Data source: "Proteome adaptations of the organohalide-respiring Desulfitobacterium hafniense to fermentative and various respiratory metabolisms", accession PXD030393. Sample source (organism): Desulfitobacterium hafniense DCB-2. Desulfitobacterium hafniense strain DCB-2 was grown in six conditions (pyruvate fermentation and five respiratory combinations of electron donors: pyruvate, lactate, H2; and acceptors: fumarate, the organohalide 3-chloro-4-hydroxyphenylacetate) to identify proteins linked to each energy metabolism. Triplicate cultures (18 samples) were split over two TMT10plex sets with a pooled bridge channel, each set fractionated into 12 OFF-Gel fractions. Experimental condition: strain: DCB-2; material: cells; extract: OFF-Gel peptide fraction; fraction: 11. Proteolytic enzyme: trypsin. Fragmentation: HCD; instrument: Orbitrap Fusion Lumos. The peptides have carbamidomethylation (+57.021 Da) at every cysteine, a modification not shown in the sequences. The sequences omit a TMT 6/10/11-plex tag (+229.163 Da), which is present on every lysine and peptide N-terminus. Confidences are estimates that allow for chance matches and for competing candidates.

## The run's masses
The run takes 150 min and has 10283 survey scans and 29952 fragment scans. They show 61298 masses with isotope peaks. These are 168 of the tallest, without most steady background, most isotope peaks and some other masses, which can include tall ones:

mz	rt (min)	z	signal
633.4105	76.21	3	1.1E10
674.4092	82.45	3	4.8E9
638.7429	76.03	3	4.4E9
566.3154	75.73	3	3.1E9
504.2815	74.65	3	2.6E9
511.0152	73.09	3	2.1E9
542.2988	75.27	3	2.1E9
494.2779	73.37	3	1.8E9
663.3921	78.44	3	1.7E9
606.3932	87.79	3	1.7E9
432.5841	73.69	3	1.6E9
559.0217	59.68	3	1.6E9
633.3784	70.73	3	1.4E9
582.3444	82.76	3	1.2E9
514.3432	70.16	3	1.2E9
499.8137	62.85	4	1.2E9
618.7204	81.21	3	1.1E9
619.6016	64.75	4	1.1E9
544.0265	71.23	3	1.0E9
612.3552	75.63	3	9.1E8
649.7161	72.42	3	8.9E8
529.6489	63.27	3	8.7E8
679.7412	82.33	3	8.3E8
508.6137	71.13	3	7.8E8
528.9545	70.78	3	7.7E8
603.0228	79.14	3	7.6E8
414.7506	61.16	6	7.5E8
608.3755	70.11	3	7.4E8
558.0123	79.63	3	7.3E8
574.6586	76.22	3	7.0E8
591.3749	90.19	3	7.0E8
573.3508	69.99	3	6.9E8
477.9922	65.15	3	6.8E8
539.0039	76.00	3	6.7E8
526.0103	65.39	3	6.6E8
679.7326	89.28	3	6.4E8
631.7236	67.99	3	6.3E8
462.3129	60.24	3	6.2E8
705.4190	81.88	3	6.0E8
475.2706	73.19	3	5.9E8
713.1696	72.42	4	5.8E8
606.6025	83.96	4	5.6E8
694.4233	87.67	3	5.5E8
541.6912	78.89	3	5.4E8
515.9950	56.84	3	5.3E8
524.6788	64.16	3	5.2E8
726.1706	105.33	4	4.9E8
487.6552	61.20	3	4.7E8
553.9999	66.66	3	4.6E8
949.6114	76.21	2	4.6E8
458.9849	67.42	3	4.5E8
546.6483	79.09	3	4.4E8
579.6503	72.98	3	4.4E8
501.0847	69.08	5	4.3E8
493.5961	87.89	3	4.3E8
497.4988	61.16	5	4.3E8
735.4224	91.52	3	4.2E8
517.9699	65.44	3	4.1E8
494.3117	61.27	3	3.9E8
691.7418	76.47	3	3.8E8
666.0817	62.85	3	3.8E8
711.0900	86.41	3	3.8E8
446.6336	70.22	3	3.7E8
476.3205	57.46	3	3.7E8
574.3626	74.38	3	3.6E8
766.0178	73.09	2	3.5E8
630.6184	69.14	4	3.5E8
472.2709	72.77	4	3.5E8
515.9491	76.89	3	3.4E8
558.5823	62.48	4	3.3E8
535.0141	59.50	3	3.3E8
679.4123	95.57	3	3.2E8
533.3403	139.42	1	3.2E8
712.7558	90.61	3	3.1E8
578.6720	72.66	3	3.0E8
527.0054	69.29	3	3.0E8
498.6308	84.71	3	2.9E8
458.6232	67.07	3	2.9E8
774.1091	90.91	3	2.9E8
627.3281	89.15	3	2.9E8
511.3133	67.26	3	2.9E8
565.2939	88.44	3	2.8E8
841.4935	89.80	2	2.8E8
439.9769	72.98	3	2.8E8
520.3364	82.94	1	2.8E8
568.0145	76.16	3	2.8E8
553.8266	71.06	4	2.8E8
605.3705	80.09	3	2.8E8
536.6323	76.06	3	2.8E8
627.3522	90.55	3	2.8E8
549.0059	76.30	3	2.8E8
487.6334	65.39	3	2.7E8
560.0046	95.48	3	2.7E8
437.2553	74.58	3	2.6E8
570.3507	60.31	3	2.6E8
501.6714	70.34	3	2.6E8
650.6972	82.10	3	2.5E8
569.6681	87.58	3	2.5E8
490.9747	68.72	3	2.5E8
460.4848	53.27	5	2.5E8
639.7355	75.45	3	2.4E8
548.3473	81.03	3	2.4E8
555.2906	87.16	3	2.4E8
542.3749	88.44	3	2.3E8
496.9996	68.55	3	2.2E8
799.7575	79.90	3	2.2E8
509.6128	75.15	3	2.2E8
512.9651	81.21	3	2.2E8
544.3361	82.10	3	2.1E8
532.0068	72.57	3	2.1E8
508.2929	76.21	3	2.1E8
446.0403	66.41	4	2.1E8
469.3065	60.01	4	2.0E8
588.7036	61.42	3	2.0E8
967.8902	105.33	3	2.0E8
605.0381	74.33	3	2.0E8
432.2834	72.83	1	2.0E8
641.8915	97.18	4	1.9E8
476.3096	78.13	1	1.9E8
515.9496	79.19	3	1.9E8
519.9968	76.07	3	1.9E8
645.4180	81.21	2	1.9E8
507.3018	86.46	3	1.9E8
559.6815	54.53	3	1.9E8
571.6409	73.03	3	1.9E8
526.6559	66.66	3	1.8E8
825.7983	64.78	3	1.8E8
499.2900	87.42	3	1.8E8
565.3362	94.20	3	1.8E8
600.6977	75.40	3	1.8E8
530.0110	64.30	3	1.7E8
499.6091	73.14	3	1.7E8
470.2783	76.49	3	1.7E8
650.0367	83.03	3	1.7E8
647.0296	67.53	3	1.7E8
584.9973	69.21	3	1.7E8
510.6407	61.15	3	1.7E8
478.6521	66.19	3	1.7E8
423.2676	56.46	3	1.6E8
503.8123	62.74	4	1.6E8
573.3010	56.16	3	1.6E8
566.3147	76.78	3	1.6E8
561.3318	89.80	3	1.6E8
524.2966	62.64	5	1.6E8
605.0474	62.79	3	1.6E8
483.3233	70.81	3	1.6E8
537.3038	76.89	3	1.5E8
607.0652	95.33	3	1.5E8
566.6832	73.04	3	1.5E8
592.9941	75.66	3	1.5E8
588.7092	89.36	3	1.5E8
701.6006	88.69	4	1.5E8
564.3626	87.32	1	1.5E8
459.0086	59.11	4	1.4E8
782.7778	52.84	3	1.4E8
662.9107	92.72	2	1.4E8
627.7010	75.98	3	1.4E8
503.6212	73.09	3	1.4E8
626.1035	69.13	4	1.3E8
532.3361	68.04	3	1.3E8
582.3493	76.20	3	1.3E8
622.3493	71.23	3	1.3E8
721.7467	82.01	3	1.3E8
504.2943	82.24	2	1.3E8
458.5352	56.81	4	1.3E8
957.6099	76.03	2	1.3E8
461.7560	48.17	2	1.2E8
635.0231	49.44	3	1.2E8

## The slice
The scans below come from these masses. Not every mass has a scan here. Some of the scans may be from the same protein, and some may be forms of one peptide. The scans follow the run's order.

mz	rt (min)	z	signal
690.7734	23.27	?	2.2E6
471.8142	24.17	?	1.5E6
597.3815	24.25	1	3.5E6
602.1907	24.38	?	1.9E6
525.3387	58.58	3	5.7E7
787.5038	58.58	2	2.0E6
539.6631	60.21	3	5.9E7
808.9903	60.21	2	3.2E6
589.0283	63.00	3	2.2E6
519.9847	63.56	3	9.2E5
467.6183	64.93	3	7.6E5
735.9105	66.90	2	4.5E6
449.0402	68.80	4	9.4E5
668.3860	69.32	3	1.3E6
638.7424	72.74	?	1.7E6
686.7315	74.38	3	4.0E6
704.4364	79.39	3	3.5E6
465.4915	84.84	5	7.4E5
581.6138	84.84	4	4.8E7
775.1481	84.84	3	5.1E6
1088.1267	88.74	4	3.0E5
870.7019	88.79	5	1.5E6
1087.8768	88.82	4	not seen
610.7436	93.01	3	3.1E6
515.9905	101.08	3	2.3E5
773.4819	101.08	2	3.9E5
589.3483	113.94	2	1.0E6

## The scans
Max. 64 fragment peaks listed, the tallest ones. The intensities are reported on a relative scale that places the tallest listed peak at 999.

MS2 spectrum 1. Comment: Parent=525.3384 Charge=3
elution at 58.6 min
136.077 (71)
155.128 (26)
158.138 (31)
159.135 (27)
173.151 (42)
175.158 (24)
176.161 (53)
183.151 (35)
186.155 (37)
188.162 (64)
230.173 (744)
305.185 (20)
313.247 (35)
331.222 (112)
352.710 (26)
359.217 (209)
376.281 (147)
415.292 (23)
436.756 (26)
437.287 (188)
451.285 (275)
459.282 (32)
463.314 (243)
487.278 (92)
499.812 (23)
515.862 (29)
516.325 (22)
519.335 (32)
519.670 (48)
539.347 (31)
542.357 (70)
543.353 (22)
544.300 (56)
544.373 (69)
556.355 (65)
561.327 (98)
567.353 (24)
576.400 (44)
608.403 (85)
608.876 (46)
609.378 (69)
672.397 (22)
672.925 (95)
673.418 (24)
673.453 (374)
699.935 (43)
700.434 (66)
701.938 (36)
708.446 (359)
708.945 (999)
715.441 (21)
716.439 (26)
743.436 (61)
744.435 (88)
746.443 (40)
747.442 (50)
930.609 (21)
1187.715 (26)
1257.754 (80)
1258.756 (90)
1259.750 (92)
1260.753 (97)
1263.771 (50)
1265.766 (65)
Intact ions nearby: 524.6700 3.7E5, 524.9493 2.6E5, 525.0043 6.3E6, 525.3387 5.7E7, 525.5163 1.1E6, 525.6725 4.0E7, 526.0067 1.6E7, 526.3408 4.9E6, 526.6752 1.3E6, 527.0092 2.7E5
Assignments:
* 230.173 = cleaved tag
* 673.453 = y(4)+
* 451.285 = b(4)++
* 463.314 = y(2)+
* 359.217 = b(1)+
* 376.281 = y(1)+
* 331.222 = a(1)+
* 487.278 = b(2)+
* 608.403 = y(7)++
* 544.373 = y(6)++
* 556.355 = b(6)++
* 544.300 = b(3)+
* 519.670 = prec-NH3+++
* 576.400 = y(3)+
* 519.335 = prec-H2O+++
* 459.282 = a(2)+
* 515.862 = y(5)++
* 499.812 = b(5)++
* 543.353 = internal QGK
Leading candidate: EQGKPISK
Confidence: 99%

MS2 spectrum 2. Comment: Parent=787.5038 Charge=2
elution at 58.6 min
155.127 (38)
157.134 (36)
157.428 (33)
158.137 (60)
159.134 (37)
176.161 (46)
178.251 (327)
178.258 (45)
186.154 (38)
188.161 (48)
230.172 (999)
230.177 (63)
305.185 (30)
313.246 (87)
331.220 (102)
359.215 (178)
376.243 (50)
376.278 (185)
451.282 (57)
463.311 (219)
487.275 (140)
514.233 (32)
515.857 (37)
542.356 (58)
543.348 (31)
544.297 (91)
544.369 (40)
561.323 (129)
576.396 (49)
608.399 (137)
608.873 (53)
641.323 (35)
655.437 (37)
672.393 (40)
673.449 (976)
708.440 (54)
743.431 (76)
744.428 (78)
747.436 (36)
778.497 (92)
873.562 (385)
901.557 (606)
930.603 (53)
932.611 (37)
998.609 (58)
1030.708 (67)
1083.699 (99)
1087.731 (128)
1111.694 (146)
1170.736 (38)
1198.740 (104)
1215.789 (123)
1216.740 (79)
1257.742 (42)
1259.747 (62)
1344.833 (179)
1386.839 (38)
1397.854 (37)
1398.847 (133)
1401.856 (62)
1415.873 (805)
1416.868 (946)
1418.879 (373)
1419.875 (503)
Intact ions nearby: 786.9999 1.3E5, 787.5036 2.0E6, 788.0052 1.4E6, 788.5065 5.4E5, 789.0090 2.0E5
The same neutral mass as scan 1, in a different charge state and at about the same time. Recurring here: that scan's b(4)++, y(1)+, y(2)+, y(3)+, y(4)+, y(5)++, y(6)++ and y(7)++.
Assignments:
* 230.172 = cleaved tag
* 673.449 = y(4)+
* 901.557 = b(4)+
* 873.562 = a(4)+
* 463.311 = y(2)+
* 376.278 = y(1)+
* 359.215 = b(1)+
* 1111.694 = b(6)+
* 487.275 = b(2)+
* 608.399 = y(7)++
* 1087.731 = y(6)+
* 1215.789 = y(7)+
* 331.220 = a(1)+
* 1083.699 = a(6)+
* 778.497 = prec-H2O++
* 544.297 = b(3)+
* 1030.708 = y(5)+
* 998.609 = b(5)+
* 451.282 = b(4)++
* 576.396 = y(3)+
* 544.369 = y(6)++
* 655.437 = y(4)-H2O+
* 515.857 = y(5)++
* 543.348 = internal QGK
Leading candidate: EQGKPISK
Confidence: 99%

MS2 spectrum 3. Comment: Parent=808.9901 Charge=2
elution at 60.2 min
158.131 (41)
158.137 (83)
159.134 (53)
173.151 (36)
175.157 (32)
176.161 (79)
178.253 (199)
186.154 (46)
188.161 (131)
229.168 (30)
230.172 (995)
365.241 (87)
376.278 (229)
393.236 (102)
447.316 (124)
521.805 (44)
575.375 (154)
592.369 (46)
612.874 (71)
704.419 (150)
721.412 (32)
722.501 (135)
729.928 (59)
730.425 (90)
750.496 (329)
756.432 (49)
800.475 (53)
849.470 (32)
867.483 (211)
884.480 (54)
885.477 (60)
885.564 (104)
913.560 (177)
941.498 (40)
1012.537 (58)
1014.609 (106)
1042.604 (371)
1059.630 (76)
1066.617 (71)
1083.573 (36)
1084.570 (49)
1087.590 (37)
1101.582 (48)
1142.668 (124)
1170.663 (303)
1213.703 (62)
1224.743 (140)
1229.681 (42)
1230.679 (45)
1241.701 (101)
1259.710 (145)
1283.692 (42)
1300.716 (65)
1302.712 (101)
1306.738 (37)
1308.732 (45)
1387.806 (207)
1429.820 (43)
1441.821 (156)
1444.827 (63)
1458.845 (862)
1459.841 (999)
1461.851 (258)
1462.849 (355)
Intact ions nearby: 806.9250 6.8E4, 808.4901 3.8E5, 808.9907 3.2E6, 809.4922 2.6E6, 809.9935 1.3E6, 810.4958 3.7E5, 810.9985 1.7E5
Assignments:
* 230.172 = cleaved tag
* 1042.604 = b(4)+
* 750.496 = b(2)+
* 1170.663 = b(5)+
* 376.278 = y(1)+
* 867.483 = y(5)+
* 913.560 = b(3)+
* 575.375 = y(3)+
* 704.419 = y(4)+
* 1224.743 = y(6)+
* 722.501 = a(2)+
* 1142.668 = a(5)+
* 447.316 = y(2)+
* 1014.609 = a(4)+
* 885.564 = a(3)+
* 393.236 = b(1)+
* 1241.701 = b(6)+
* 365.241 = a(1)+
* 612.874 = y(6)++
* 1213.703 = a(6)+
* 800.475 = prec-NH3++
* 521.805 = b(4)++
* 849.470 = y(5)-H2O+
Leading candidate: YKYEQAK
Confidence: 99%

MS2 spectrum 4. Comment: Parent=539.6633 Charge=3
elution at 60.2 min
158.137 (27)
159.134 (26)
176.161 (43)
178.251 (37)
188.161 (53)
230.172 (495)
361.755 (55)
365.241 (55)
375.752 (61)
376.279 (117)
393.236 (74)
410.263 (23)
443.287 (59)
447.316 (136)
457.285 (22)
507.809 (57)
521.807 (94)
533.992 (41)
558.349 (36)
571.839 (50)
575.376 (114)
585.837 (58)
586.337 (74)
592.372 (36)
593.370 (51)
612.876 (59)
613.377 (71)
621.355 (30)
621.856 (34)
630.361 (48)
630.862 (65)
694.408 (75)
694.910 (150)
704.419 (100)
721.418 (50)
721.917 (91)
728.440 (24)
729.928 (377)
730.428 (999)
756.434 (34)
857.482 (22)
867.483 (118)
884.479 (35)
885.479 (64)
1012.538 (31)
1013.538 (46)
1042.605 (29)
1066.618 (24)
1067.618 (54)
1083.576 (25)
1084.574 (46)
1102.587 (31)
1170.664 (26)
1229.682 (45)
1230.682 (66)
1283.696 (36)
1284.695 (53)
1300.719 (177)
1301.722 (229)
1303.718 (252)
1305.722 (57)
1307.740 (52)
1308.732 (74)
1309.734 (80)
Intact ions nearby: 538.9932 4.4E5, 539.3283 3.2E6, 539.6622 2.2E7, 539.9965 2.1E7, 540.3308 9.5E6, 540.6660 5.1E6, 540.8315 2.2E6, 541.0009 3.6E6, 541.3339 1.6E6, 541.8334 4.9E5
Same neutral mass as scan 3, in a different charge state and at about the same time. The peaks in common include that scan's b(4)++, b(5)+, y(1)+, y(2)+, y(3)+, y(4)+, y(5)+ and y(6)++.
Assignments:
* 230.172 = cleaved tag
* 447.316 = y(2)+
* 867.483 = y(5)+
* 376.279 = y(1)+
* 575.376 = y(3)+
* 704.419 = y(4)+
* 521.807 = b(4)++
* 393.236 = b(1)+
* 586.337 = b(5)++ isotope
* 613.377 = y(6)++ isotope
* 375.752 = b(2)++
* 612.876 = y(6)++
* 585.837 = b(5)++
* 365.241 = a(1)+
* 533.992 = prec-NH3+++
* 558.349 = y(3)-NH3+
* 621.856 = b(6)++ isotope
* 621.355 = b(6)++
* 1042.605 = b(4)+
* 1170.664 = b(5)+
* 457.285 = b(3)++
Leading candidate: YKYEQAK
Confidence: 99%

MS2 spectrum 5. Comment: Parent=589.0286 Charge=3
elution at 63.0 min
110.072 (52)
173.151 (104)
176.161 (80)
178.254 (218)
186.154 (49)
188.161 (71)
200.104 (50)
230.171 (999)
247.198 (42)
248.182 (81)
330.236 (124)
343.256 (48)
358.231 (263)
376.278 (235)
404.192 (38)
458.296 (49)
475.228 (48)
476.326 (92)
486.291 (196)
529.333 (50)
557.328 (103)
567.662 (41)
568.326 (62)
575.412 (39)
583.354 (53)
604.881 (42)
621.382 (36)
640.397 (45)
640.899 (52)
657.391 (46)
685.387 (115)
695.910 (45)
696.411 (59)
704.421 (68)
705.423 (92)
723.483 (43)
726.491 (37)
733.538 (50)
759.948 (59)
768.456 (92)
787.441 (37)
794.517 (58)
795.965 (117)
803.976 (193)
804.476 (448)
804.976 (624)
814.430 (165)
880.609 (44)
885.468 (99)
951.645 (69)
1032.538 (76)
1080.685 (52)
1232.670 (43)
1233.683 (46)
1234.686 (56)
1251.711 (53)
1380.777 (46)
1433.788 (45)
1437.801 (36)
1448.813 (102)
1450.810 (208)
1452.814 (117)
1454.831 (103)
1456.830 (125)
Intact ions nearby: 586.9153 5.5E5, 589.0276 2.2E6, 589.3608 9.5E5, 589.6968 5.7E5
Assignments:
* 230.171 = cleaved tag
* 358.231 = b(1)+
* 376.278 = y(1)+
* 486.291 = b(2)+
* 814.430 = b(5)+
* 330.236 = a(1)+
* 685.387 = b(4)+
* 557.328 = b(3)+
* 885.468 = b(6)+
* 476.326 = y(4)++
* 1032.538 = b(7)+
* 951.645 = y(4)+
* 704.421 = y(8)++
* 696.411 = y(8)-NH3++ isotope
* 583.354 = prec-NH3+++
* 1080.685 = y(5)+
* 640.899 = y(7)++ isotope
* 529.333 = a(3)+
* 733.538 = y(2)+
* 458.296 = a(2)+
* 657.391 = a(4)+
* 640.397 = y(7)++
* 695.910 = y(8)-NH3++
* 880.609 = y(3)+
* 604.881 = y(6)++
Leading candidate: QQAQEAFKK
Confidence: 99%

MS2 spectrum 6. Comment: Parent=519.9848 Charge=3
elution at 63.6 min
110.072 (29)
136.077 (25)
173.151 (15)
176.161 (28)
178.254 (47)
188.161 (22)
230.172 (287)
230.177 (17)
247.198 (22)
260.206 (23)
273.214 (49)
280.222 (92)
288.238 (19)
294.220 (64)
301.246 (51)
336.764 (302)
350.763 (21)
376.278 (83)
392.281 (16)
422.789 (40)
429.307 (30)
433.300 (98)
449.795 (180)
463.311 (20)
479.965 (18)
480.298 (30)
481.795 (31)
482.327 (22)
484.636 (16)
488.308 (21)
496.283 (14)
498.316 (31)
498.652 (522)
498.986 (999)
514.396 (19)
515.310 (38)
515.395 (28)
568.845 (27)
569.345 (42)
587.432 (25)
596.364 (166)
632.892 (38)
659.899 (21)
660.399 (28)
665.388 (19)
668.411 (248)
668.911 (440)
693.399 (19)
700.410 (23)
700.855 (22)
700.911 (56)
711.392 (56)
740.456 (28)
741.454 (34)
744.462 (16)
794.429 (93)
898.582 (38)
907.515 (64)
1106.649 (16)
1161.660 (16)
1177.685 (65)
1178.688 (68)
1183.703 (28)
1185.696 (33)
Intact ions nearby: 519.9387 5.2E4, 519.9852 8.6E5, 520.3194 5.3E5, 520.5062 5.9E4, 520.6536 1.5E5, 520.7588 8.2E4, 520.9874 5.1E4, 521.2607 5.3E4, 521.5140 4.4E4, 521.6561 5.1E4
Assignments:
* 498.652 = prec-CH4SO+++
* 230.172 = cleaved tag
* 596.364 = y(3)+
* 433.300 = y(2)+
* 794.429 = y(5)-CH4SO+
* 376.278 = y(1)+
* 907.515 = y(6)-CH4SO+
* 294.220 = b(1)++
* 711.392 = y(4)+
* 898.582 = b(4)-CH4SO+
* 481.795 = b(4)++
* 587.432 = b(1)+
* 136.077 = imm Y
* 350.763 = b(2)++
Leading candidate: KIM(+15.99)DYGK
Confidence: 90%

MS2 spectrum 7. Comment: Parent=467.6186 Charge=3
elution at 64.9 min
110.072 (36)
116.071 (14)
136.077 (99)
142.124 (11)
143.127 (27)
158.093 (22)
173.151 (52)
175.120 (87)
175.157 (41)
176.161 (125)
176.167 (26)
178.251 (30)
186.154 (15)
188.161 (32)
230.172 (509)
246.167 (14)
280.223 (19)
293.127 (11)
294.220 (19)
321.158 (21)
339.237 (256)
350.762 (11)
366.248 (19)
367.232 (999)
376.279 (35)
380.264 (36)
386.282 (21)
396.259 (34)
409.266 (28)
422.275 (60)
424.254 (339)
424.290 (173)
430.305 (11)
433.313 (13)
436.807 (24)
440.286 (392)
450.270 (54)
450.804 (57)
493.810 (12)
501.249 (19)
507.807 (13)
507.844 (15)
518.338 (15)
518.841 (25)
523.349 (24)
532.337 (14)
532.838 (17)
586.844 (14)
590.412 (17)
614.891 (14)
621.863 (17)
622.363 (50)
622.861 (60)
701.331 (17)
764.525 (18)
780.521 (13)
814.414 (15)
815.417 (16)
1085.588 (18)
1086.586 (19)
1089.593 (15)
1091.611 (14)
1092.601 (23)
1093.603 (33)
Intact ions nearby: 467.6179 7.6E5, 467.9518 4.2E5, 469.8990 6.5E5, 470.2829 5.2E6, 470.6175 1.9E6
Assignments:
* 230.172 = cleaved tag
* 136.077 = imm Y
* 175.120 = y(1)+
* 450.804 = b(4)++
* 158.093 = y(1)-NH3+
* 321.158 = y(2)-NH3+
* 386.282 = b(3)++
* 294.220 = b(1)++
* 501.249 = y(3)+
* 532.838 = b(5)++ isotope
* 701.331 = y(5)+
* 815.417 = y(6)+ isotope
* 814.414 = y(6)+
* 532.337 = b(5)++
* 350.762 = b(2)++
Leading candidate: KIAEYYR
Confidence: 90%

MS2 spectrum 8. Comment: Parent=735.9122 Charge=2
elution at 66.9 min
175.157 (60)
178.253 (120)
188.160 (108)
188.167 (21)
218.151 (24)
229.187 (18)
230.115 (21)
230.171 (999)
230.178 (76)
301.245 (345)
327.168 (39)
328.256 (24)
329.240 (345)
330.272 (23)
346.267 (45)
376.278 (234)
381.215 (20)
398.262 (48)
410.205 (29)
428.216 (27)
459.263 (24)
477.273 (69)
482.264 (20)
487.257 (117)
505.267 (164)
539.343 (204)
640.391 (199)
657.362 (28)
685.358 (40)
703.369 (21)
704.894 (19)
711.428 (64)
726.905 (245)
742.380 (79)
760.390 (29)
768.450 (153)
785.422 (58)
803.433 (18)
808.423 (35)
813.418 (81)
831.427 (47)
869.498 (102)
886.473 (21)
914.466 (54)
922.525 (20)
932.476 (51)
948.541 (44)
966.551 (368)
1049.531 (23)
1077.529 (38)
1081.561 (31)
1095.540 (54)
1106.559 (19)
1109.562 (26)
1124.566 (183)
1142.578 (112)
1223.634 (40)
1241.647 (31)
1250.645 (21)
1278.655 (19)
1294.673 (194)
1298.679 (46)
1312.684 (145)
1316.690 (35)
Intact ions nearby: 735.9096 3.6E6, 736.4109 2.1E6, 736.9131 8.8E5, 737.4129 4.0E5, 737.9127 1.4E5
Assignments: no assignments
Leading candidate: no reliable match

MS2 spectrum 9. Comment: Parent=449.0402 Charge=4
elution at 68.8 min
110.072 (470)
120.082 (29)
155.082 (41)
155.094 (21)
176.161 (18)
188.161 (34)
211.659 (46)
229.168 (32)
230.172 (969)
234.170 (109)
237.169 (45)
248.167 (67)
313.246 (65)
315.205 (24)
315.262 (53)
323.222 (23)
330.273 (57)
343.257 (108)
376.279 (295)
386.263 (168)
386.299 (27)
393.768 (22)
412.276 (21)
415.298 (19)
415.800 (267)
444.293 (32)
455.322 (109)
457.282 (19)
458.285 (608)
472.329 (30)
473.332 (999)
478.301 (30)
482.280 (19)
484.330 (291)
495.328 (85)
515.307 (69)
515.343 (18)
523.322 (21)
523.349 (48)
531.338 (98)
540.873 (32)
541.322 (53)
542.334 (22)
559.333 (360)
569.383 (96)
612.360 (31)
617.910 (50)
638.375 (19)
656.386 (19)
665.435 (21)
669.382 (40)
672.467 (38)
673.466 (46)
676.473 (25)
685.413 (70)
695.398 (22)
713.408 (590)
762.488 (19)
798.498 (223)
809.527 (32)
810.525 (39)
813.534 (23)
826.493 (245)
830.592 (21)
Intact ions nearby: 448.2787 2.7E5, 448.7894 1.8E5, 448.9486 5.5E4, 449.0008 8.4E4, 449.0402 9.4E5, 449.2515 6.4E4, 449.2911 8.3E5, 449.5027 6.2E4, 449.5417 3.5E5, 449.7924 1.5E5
Assignments:
* 473.332 = y(2)+
* 230.172 = cleaved tag
* 458.285 = b(2)+
* 713.408 = b(5)+
* 110.072 = imm H
* 559.333 = b(3)+
* 376.279 = y(1)+
* 484.330 = y(4)++
* 415.800 = y(3)++
* 826.493 = b(6)+
* 798.498 = a(6)+
* 455.322 = y(2)-H2O+
* 343.257 = b(1)+
* 531.338 = a(3)+
* 569.383 = y(6)++
* 495.328 = internal HK
* 685.413 = a(5)+
* 315.262 = a(1)+
* 541.322 = b(3)-H2O+
* 617.910 = y(7)++
* 237.169 = y(2)++
* 155.082 = internal PG
* 540.873 = y(5)++
* 323.222 = y(4)+++
* 695.398 = b(5)-H2O+
* 665.435 = internal GIHK
* 830.592 = y(3)+
* 412.276 = y(7)+++
* 762.488 = internal PGIHK
* 656.386 = b(4)+
* 638.375 = b(4)-H2O+
* 482.280 = b(7)++
Leading candidate: LDTPGIHKPK
Confidence: 99%

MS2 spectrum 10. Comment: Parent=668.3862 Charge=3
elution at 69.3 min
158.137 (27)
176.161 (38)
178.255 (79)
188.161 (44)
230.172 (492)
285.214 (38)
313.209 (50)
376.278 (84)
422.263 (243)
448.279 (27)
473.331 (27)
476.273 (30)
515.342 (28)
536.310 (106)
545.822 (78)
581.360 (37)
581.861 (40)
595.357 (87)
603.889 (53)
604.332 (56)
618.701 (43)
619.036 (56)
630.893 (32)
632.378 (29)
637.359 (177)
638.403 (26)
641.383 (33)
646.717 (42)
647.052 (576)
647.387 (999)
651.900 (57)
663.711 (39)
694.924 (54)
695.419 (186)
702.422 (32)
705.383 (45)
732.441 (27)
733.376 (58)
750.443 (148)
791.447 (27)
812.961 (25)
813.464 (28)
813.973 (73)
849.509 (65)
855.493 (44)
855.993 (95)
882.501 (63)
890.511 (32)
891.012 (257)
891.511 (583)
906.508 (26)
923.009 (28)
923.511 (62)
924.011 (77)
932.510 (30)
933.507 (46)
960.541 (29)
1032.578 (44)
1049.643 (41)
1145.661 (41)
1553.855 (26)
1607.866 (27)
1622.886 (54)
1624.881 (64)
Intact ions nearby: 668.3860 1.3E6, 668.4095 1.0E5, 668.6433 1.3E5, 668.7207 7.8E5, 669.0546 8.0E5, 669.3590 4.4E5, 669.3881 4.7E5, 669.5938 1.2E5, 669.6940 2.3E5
Assignments:
* 647.387 = prec-CH4SO+++ isotope
* 647.052 = prec-CH4SO+++
* 230.172 = cleaved tag
* 637.359 = y(3)+
* 750.443 = y(4)+
* 536.310 = y(2)+
* 376.278 = y(1)+
* 813.973 = y(9)++
* 849.509 = y(5)+
* 733.376 = b(4)-CH4SO+
* 604.332 = b(3)-CH4SO+
* 603.889 = y(6)++
* 476.273 = b(2)-CH4SO+
* 732.441 = y(8)++
Leading candidate: M(+15.99)YQEKVITCK
Confidence: 90%

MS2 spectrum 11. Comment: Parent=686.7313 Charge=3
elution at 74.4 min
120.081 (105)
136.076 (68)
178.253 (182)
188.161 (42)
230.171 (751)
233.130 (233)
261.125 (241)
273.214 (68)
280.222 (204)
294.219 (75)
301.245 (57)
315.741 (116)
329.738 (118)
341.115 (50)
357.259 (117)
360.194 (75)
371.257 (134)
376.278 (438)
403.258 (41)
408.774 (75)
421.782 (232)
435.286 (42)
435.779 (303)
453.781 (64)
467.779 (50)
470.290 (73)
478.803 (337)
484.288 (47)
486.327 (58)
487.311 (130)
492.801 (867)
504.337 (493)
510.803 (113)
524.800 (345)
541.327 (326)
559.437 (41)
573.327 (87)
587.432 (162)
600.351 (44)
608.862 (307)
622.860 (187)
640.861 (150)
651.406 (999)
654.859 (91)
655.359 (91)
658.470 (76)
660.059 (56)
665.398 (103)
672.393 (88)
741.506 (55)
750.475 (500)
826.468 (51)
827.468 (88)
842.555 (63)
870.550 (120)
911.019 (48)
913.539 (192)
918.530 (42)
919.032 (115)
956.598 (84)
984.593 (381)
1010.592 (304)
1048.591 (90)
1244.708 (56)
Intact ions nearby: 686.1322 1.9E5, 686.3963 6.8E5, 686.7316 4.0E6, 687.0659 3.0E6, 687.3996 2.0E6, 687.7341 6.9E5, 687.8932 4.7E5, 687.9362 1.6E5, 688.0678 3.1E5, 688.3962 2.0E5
Assignments:
* 651.406 = y(3)+
* 230.171 = cleaved tag
* 750.475 = y(4)+
* 504.337 = y(2)+
* 376.278 = y(1)+
* 984.593 = b(5)-CH4SO+
* 524.800 = b(5)++
* 1010.592 = y(6)+
* 913.539 = y(5)+
* 587.432 = b(1)+
* 487.311 = y(2)-NH3+
* 870.550 = b(4)-CH4SO+
* 329.738 = b(2)++
* 120.081 = imm F
* 665.398 = prec-CH4SO+++
* 655.359 = b(7)++ isotope
* 654.859 = b(7)++
* 1048.591 = b(5)+
* 573.327 = b(6)++
* 658.470 = b(2)+
* 360.194 = internal PYV
* 294.219 = b(1)++
* 136.076 = imm Y
* 486.327 = y(2)-H2O+
* 1244.708 = b(7)-CH4SO+
* 741.506 = b(3)-CH4SO+
* 467.779 = b(4)++
* 403.258 = b(3)++
* 559.437 = a(1)+
Leading candidate: KAM(+15.99)ENPYVFQK
Confidence: 99%

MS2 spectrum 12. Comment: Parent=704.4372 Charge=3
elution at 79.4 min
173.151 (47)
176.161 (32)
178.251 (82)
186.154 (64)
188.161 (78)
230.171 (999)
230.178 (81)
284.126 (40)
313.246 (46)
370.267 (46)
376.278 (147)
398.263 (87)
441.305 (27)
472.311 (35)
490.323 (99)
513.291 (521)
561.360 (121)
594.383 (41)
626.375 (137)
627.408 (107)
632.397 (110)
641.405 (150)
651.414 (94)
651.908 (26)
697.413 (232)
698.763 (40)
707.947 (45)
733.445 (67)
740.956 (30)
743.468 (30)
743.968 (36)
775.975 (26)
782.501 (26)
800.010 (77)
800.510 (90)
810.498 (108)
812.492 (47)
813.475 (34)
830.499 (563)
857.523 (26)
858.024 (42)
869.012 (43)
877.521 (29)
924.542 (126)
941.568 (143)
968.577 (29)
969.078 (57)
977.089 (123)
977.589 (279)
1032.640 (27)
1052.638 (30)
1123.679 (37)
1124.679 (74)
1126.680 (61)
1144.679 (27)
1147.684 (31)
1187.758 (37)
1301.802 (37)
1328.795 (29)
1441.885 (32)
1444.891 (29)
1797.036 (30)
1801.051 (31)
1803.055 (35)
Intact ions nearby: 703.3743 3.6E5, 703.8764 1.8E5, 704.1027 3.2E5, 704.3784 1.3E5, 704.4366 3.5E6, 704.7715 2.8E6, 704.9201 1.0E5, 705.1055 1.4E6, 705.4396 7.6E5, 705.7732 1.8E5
Assignments:
* 230.171 = cleaved tag
* 830.499 = y(6)+
* 513.291 = b(3)+
* 697.413 = b(5)+
* 641.405 = b(8)++
* 376.278 = y(1)+
* 626.375 = b(4)+
* 924.542 = b(7)+
* 561.360 = y(3)+
* 632.397 = y(4)+
* 810.498 = b(6)+
* 627.408 = internal KPTA
* 490.323 = y(2)+
* 800.510 = y(11)++ isotope
* 398.263 = b(2)+
* 800.010 = y(11)++
* 733.445 = y(5)+
* 812.492 = y(6)-H2O+
* 370.267 = a(2)+
* 707.947 = y(9)++
* 858.024 = y(12)++ isotope
* 594.383 = y(7)++
* 698.763 = prec-NH3+++
* 1187.758 = y(7)+
* 1301.802 = y(8)+
* 743.968 = y(10)++ isotope
* 472.311 = y(2)-H2O+
* 813.475 = y(6)-NH3+
* 743.468 = y(10)++
* 857.523 = y(12)++
* 775.975 = b(11)++
* 782.501 = a(6)+
Leading candidate: PADLALNKPTAANK
Confidence: 99%

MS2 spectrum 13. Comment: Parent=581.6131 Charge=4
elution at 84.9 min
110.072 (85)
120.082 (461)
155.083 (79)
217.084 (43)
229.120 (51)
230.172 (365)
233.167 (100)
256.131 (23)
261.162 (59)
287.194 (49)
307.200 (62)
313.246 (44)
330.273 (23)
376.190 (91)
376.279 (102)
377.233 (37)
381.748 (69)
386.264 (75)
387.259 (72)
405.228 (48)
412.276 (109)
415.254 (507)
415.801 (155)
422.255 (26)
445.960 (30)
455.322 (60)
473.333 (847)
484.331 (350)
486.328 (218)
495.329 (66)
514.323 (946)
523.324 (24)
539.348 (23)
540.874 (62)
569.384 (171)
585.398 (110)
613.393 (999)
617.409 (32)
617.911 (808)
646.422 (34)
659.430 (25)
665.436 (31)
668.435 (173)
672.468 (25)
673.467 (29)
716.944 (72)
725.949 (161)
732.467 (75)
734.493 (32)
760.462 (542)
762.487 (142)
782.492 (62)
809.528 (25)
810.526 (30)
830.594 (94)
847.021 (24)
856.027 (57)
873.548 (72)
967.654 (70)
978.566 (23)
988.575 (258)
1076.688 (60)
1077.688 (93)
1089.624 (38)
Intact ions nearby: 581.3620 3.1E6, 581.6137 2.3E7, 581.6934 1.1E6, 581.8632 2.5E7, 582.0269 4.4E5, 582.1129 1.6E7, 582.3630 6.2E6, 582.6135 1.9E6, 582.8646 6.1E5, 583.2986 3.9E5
Against scan 9, this peptide measures about 530.29 Da heavier. Recurring here: that scan's y(2)+, y(3)+, y(3)++, y(4)++, y(5)++, y(6)++, y(7)++ and y(7)+++. Moved by the same mass: scan 9's b(1)+ to 873.548 (b(6)+ here), b(2)+ to 988.575 (b(7)+ here), b(3)+ to 1089.624 (b(8)+ here).
Assignments:
* 613.393 = b(4)+
* 514.323 = b(3)+
* 473.333 = y(2)+
* 617.911 = y(7)++
* 760.462 = b(5)+
* 415.254 = b(2)+
* 120.082 = imm F
* 230.172 = cleaved tag
* 484.331 = y(4)++
* 988.575 = b(7)+
* 486.328 = a(3)+
* 668.435 = y(8)++
* 569.384 = y(6)++
* 725.949 = y(9)++
* 415.801 = y(3)++
* 762.487 = internal PGIHK
* 585.398 = a(4)+
* 412.276 = y(7)+++
* 376.279 = y(1)+
* 233.167 = internal FL-CO
* 830.594 = y(3)+
* 376.190 = internal FLD
* 110.072 = imm H
* 155.083 = internal PG
* 732.467 = a(5)+
* 873.548 = b(6)+
* 716.944 = y(9)-H2O++
* 387.259 = a(2)+
* 967.654 = y(4)+
* 495.329 = internal HK
* 540.874 = y(5)++
* 782.492 = y(10)++
* 455.322 = y(2)-H2O+
* 261.162 = internal FL
* 856.027 = y(11)++
* 229.120 = internal LD
* 287.194 = b(1)+
* 405.228 = internal PGIH
* 217.084 = internal DT
* 1089.624 = b(8)+
* 665.436 = internal GIHK
* 445.960 = y(8)+++
* 659.430 = y(8)-H2O++
* 847.021 = y(11)-H2O++
* 256.131 = internal TPG
Leading candidate: GQVVFLDTPGIHKPK
Confidence: 99%

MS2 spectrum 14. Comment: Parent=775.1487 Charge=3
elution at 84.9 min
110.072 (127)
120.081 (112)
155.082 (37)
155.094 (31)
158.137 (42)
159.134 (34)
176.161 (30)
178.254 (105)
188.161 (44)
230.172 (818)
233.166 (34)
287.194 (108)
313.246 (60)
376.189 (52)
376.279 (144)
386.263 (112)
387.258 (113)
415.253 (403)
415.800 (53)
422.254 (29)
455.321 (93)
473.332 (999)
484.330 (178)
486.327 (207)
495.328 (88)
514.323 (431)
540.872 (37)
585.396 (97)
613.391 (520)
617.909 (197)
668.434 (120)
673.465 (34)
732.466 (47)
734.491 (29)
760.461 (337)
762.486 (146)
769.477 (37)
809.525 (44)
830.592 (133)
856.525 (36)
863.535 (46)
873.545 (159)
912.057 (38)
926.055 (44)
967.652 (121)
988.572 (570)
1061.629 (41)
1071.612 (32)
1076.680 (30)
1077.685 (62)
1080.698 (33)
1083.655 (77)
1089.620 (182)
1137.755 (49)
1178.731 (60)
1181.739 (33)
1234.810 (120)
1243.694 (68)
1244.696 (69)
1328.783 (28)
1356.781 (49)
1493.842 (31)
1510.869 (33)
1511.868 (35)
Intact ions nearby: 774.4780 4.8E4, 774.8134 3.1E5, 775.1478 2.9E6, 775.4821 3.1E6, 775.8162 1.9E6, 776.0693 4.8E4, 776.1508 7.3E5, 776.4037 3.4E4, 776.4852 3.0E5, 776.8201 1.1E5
Same neutral mass as scan 13, at another charge and at about the same time. Shared peaks include scan 13's y(2)+, y(3)+, y(3)++, y(4)+, y(4)++, y(5)++, y(7)++ and y(8)++.
Assignments:
* 473.332 = y(2)+
* 230.172 = cleaved tag
* 988.572 = b(7)+
* 613.391 = b(4)+
* 514.323 = b(3)+
* 415.253 = b(2)+
* 760.461 = b(5)+
* 486.327 = a(3)+
* 617.909 = y(7)++
* 1089.620 = b(8)+
* 484.330 = y(4)++
* 873.545 = b(6)+
* 762.486 = internal PGIHK
* 376.279 = y(1)+
* 830.592 = y(3)+
* 110.072 = imm H
* 967.652 = y(4)+
* 668.434 = y(8)++
* 1234.810 = y(7)+
* 387.258 = a(2)+
* 120.081 = imm F
* 287.194 = b(1)+
* 585.396 = a(4)+
* 455.321 = y(2)-H2O+
* 495.328 = internal HK
* 1244.696 = b(10)+ isotope
* 1243.694 = b(10)+
* 415.800 = y(3)++
* 376.189 = internal FLD
* 1137.755 = y(6)+
* 1356.781 = b(11)+
* 732.466 = a(5)+
* 926.055 = b(13)++
* 1061.629 = a(8)+
* 540.872 = y(5)++
* 155.082 = internal PG
* 769.477 = prec-NH3+++
* 856.525 = b(6)-NH3+
* 1071.612 = b(8)-H2O+
* 1493.842 = b(12)+
* 1328.783 = a(11)+
Leading candidate: GQVVFLDTPGIHKPK
Confidence: 99%

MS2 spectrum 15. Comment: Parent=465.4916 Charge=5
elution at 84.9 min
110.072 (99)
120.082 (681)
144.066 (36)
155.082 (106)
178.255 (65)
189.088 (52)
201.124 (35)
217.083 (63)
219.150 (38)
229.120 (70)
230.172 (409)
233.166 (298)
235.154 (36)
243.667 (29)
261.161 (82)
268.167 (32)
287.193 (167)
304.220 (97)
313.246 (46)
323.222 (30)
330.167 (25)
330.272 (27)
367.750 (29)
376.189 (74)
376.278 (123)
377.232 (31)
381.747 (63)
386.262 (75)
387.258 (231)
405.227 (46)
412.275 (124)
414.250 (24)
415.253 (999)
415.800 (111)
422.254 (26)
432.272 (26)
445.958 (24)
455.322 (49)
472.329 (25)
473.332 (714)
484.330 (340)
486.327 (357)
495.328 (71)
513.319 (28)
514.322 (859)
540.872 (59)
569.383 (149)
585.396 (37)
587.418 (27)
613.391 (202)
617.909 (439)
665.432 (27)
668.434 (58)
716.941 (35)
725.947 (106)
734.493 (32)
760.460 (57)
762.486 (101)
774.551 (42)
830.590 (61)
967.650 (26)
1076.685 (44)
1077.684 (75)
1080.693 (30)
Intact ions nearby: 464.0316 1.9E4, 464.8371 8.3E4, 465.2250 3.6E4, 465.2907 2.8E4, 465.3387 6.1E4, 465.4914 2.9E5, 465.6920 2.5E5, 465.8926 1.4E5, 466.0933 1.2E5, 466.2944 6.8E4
The same neutral mass as scan 13, at another charge and at about the same time. Recurring here: scan 13's y(4)++, y(5)++, y(6)++, y(7)++, y(7)+++, y(8)++, y(8)+++ and y(9)++.
Assignments:
* 415.253 = b(2)+
* 514.322 = b(3)+
* 473.332 = y(2)+
* 120.082 = imm F
* 617.909 = y(7)++
* 230.172 = cleaved tag
* 486.327 = a(3)+
* 484.330 = y(4)++
* 233.166 = internal FL-CO
* 387.258 = a(2)+
* 613.391 = b(4)+
* 287.193 = b(1)+
* 569.383 = y(6)++
* 412.275 = y(7)+++
* 376.278 = y(1)+
* 415.800 = y(3)++
* 155.082 = internal PG
* 725.947 = y(9)++
* 762.486 = internal PGIHK
* 110.072 = imm H
* 261.161 = internal FL
* 376.189 = internal FLD
* 495.328 = internal HK
* 229.120 = internal LD
* 217.083 = internal DT
* 830.590 = y(3)+
* 540.872 = y(5)++
* 668.434 = y(8)++
* 760.460 = b(5)+
* 189.088 = internal DT-CO
* 455.322 = y(2)-H2O+
* 405.227 = internal PGIH
* 585.396 = a(4)+
* 716.941 = y(9)-H2O++
* 201.124 = internal LD-CO
* 268.167 = internal PGI
* 323.222 = y(4)+++
* 665.432 = internal GIHK
* 967.650 = y(4)+
* 330.167 = internal LDT
* 445.958 = y(8)+++
Leading candidate: GQVVFLDTPGIHKPK
Confidence: 99%

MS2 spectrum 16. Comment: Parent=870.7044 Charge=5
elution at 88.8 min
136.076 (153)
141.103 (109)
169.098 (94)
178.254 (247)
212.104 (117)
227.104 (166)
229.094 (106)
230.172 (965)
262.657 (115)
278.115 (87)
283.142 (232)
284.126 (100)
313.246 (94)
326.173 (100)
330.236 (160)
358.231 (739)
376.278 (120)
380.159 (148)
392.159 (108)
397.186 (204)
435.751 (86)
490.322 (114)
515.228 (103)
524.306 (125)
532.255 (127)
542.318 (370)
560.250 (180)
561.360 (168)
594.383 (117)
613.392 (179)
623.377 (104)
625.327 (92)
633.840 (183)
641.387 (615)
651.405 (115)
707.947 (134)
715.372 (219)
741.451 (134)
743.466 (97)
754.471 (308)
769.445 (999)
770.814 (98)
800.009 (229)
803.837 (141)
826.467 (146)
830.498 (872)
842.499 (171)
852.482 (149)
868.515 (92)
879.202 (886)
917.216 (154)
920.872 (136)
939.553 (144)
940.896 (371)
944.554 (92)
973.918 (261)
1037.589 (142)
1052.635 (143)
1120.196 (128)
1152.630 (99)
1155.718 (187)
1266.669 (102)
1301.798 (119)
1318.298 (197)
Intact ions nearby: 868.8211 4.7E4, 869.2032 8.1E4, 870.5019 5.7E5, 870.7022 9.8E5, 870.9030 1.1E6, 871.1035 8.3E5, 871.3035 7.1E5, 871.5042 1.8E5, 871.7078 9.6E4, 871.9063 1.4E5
Assignments:
* 769.445 = b(5)+
* 230.172 = cleaved tag
* 879.202 = y(19)+++
* 830.498 = y(6)+
* 358.231 = b(1)+
* 641.387 = b(4)+
* 940.896 = y(21)+++
* 542.318 = b(3)+
* 754.471 = internal PEVAK
* 973.918 = y(22)+++
* 283.142 = internal PAN
* 800.009 = y(11)++
* 397.186 = internal PANN
* 1318.298 = y(19)++
* 1155.718 = y(16)++
* 560.250 = internal PANNY
* 613.392 = a(4)+
* 561.360 = y(3)+
* 227.104 = internal PE
* 330.236 = a(1)+
* 917.216 = y(20)+++
* 136.076 = imm Y
* 852.482 = b(6)-H2O+
* 803.837 = y(17)+++
* 707.947 = y(9)++
* 741.451 = a(5)+
* 1120.196 = y(15)++
* 524.306 = b(3)-H2O+
* 376.278 = y(1)+
* 1301.798 = y(8)+
* 594.383 = y(7)++
* 212.104 = internal NP
* 651.405 = y(8)++
* 490.322 = y(2)+
* 141.103 = internal PA-CO
* 392.159 = internal NNY
* 229.094 = internal NN
* 623.377 = b(4)-H2O+
* 1266.669 = b(10)+
* 284.126 = internal PAD
* 326.173 = internal PEV
* 1152.630 = b(9)+
* 770.814 = y(16)+++
* 743.466 = y(10)++
* 169.098 = internal PA
* 278.115 = internal NY
Leading candidate: QPSVQTPANNYVANPEVAKPADLALNKPTAANK picked at isotope +1
Confidence: 95%

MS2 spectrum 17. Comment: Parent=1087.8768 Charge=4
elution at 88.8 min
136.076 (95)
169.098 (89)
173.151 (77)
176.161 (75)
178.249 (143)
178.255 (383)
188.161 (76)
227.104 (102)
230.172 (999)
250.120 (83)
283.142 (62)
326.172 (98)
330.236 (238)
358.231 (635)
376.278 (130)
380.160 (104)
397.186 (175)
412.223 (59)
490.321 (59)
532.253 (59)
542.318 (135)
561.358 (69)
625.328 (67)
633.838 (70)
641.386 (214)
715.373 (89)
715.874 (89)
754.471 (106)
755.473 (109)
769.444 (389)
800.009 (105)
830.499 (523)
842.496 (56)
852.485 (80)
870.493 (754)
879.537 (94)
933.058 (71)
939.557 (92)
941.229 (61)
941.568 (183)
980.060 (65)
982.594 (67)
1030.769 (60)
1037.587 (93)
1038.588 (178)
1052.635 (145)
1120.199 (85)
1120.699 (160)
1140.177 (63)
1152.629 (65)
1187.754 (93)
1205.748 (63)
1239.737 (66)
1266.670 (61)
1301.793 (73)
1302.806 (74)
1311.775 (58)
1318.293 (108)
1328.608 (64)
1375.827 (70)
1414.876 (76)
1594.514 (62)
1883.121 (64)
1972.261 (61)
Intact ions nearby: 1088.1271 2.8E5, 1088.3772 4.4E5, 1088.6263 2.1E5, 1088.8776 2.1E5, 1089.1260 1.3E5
Relative to scan 12, the neutral mass is about 2237.19 Da heavier. The peaks in common include scan 12's y(1)+, y(2)+, y(3)+, y(6)+, y(7)+, y(8)+ and y(11)++.
Assignments:
* 230.172 = cleaved tag
* 870.493 = b(6)+
* 358.231 = b(1)+
* 830.499 = y(6)+
* 769.444 = b(5)+
* 330.236 = a(1)+
* 641.386 = b(4)+
* 941.568 = y(14)++
* 1038.588 = b(8)+
* 397.186 = internal PANN
* 1120.699 = y(15)++ isotope
* 542.318 = b(3)+
* 376.278 = y(1)+
* 1318.293 = y(19)++
* 754.471 = internal PEVAK
* 800.009 = y(11)++
* 227.104 = internal PE
* 326.172 = internal PEV
* 136.076 = imm Y
* 1187.754 = y(7)+
* 169.098 = internal PA
* 1120.199 = y(15)++
* 852.485 = b(6)-H2O+
* 1414.876 = y(9)+
* 1302.806 = y(8)+ isotope
* 1301.793 = y(8)+
* 933.058 = y(14)-NH3++
* 561.358 = y(3)+
* 1152.629 = b(9)+
* 283.142 = internal PAN
* 1266.670 = b(10)+
* 490.321 = y(2)+
* 412.223 = internal PSVQ
* 842.496 = a(6)+
Leading candidate: QPSVQTPANNYVANPEVAKPADLALNKPTAANK
Confidence: 99%

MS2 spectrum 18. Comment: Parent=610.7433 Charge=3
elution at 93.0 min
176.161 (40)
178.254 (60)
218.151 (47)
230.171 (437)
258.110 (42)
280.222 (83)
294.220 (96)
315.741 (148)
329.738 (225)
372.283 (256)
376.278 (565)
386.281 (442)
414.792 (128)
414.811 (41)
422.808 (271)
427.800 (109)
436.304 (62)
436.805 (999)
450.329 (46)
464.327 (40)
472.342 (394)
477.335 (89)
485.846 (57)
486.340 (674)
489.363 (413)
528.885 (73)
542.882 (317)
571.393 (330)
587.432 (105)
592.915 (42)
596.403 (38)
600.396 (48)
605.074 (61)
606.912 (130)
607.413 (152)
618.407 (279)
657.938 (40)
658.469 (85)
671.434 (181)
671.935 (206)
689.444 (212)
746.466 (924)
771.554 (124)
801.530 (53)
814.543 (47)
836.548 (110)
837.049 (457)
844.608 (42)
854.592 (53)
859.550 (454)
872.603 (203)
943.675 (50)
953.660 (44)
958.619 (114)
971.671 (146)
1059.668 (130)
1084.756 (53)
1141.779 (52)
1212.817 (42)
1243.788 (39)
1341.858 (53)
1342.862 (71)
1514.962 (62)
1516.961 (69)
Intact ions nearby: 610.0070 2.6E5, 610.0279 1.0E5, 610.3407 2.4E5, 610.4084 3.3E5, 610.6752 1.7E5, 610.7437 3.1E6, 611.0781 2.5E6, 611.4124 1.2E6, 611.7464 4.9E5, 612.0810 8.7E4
Assignments:
* 436.805 = b(4)++
* 746.466 = y(5)+
* 486.340 = b(5)++
* 376.278 = y(1)+
* 859.550 = y(6)+
* 386.281 = b(3)++
* 230.171 = cleaved tag
* 489.363 = y(2)+
* 571.393 = b(7)++
* 542.882 = b(6)++
* 618.407 = y(3)+
* 329.738 = b(2)++
* 689.444 = y(4)+
* 671.935 = b(9)++ isotope
* 872.603 = b(4)+
* 671.434 = b(9)++
* 607.413 = b(8)++ isotope
* 971.671 = b(5)+
* 606.912 = b(8)++
* 1059.668 = y(8)+
* 771.554 = b(3)+
* 958.619 = y(7)+
* 427.800 = b(4)-H2O++
* 587.432 = b(1)+
* 294.220 = b(1)++
* 477.335 = b(5)-H2O++
* 658.469 = b(2)+
* 1342.862 = b(9)+ isotope
* 1341.858 = b(9)+
* 1084.756 = b(6)+
* 854.592 = b(4)-H2O+
* 1141.779 = b(7)+
* 943.675 = a(5)+
* 600.396 = y(3)-H2O+
* 953.660 = b(5)-H2O+
* 258.110 = internal GAE
* 844.608 = a(4)+
* 1212.817 = b(8)+
* 1243.788 = y(10)+
Leading candidate: KALTVLGAEIK
Confidence: 99%

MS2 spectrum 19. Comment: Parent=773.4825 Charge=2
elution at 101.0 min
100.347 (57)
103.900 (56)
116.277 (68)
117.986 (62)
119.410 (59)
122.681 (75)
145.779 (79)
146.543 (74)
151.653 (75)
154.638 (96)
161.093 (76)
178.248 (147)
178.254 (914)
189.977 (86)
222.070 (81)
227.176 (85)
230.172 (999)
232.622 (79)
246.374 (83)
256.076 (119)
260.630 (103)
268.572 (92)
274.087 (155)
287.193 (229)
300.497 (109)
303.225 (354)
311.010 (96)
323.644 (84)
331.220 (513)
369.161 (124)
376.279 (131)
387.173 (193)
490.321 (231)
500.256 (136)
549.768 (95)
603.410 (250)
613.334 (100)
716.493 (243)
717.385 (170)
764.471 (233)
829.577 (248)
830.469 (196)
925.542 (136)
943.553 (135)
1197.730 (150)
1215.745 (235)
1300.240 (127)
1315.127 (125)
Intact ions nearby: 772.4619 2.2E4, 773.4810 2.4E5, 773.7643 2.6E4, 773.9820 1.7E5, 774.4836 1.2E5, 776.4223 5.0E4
Assignments:
* 230.172 = cleaved tag
* 331.220 = b(1)+
* 303.225 = a(1)+
* 603.410 = y(3)+
* 829.577 = y(5)+
* 716.493 = y(4)+
* 1215.745 = y(8)+
* 764.471 = prec-H2O++
* 490.321 = y(2)+
* 830.469 = b(5)+
* 387.173 = internal P(+15.99)CI
* 717.385 = b(4)+
* 500.256 = internal P(+15.99)CIL
* 925.542 = b(6)-H2O+
* 943.553 = b(6)+
* 376.279 = y(1)+
Leading candidate: TP(+15.99)CILLLNK
Confidence: 75%
Not ruled out: none of these (25%)

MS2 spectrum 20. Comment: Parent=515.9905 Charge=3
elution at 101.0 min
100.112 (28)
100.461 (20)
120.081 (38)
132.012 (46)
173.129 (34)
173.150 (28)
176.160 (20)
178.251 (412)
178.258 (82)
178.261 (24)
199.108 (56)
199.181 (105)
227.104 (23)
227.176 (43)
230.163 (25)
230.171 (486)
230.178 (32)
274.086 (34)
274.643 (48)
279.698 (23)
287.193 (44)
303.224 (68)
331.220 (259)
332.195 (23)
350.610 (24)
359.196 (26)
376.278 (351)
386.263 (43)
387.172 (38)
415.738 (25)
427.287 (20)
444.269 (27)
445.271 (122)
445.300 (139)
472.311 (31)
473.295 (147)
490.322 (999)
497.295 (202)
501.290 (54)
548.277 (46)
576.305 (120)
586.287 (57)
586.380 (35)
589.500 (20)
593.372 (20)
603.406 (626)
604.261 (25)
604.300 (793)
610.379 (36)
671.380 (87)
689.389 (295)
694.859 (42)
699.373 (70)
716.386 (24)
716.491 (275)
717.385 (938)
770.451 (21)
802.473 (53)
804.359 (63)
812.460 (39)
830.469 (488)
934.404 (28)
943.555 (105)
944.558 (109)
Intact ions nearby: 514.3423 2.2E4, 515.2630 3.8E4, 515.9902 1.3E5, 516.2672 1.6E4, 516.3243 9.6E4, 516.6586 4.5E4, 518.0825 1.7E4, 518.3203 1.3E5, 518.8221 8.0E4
Assignments:
* 490.322 = y(2)+
* 717.385 = b(4)+
* 604.300 = b(3)+
* 603.406 = y(3)+
* 830.469 = b(5)+
* 230.171 = cleaved tag
* 376.278 = y(1)+
* 689.389 = a(4)+
* 716.491 = y(4)+
* 331.220 = b(1)+
* 473.295 = y(2)-NH3+
* 576.305 = a(3)+
* 944.558 = b(6)+ isotope
* 199.181 = internal IL-CO
* 943.555 = b(6)+
* 699.373 = b(4)-H2O+
* 303.224 = a(1)+
* 586.287 = b(3)-H2O+
* 802.473 = a(5)+
* 227.176 = internal IL
* 812.460 = b(5)-H2O+
* 387.172 = internal P(+15.99)CI
* 586.380 = y(3)-NH3+
* 274.086 = internal P(+15.99)C
* 472.311 = y(2)-H2O+
* 444.269 = b(2)+
Leading candidate: TP(+15.99)CILLLNK
Confidence: 90%

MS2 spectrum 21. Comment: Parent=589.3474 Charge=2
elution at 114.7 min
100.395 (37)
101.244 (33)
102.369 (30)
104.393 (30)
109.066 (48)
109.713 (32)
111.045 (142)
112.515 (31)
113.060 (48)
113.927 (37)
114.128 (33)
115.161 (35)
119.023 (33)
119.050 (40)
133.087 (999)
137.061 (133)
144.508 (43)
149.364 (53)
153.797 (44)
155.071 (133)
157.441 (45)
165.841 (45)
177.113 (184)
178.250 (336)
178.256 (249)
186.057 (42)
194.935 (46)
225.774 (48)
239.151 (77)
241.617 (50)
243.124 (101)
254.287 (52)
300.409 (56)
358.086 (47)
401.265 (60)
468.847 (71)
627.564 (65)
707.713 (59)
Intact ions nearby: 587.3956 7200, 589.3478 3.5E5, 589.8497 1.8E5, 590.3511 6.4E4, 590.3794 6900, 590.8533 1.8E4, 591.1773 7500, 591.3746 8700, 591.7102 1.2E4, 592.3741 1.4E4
Assignments: no assignments
Leading candidate: not identified

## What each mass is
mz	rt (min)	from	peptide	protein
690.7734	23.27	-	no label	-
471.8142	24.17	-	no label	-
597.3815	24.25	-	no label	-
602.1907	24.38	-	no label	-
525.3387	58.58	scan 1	EQGKPISK	glmM
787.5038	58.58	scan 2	EQGKPISK	glmM
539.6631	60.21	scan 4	YKYEQAK	infC
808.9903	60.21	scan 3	YKYEQAK	infC
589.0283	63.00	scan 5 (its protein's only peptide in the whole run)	QQAQEAFKK	YdjG (B8G038) (rests on one peptide)
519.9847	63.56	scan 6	KIM(+15.99)DYGK	infC
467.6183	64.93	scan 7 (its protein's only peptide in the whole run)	KIAEYYR	Precorrin-6y C5,15-methyltransferase (Decarboxylating), CbiE subunit (B8G234) (rests on one peptide)
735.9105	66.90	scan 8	no label	-
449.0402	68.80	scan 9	LDTPGIHKPK	era
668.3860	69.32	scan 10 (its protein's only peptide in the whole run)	M(+15.99)YQEKVITCK	Uncharacterized protein (B8G0T0) (rests on one peptide)
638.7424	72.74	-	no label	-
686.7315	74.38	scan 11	KAM(+15.99)ENPYVFQK	glmM
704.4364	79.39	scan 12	PADLALNKPTAANK	Flagellar protein FlaG protein (B8FTV5)
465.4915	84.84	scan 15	GQVVFLDTPGIHKPK	era
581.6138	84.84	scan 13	GQVVFLDTPGIHKPK	era
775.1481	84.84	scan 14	GQVVFLDTPGIHKPK	era
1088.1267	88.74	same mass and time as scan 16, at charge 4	QPSVQTPANNYVANPEVAKPADLALNKPTAANK picked at isotope +1	Flagellar protein FlaG protein (B8FTV5)
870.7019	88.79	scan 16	QPSVQTPANNYVANPEVAKPADLALNKPTAANK picked at isotope +1	Flagellar protein FlaG protein (B8FTV5)
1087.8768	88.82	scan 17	QPSVQTPANNYVANPEVAKPADLALNKPTAANK	Flagellar protein FlaG protein (B8FTV5)
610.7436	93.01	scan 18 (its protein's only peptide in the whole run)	KALTVLGAEIK	rsmG (rests on one peptide)
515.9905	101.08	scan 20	TP(+15.99)CILLLNK	era
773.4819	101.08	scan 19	TP(+15.99)CILLLNK (uncertain)	era, if the peptide is right
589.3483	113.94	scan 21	no label	-

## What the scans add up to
- Scans 1, 2 and 11: 2 peptides of Phosphoglucosamine mutase (glmM, Q24NW7). These scans cover residues 353-360 and 382-392 of its 445 residues.
- Scans 3, 4 and 6: 2 peptides of Translation initiation factor IF-3 (infC, B8FZK0). These scans cover residues 85-98 of its 198 residues.
- Scans 9, 13, 14, 15 and 20: 3 peptides of GTPase Era (era, B8FUL0). These scans cover residues 60-74 and 121-129 of its 303 residues. Scan 19 may belong here too.
- Scans 12, 16 and 17: 2 peptides of Flagellar protein FlaG protein (Dhaf_4190, B8FTV5). These scans cover residues 8-40 of its 134 residues.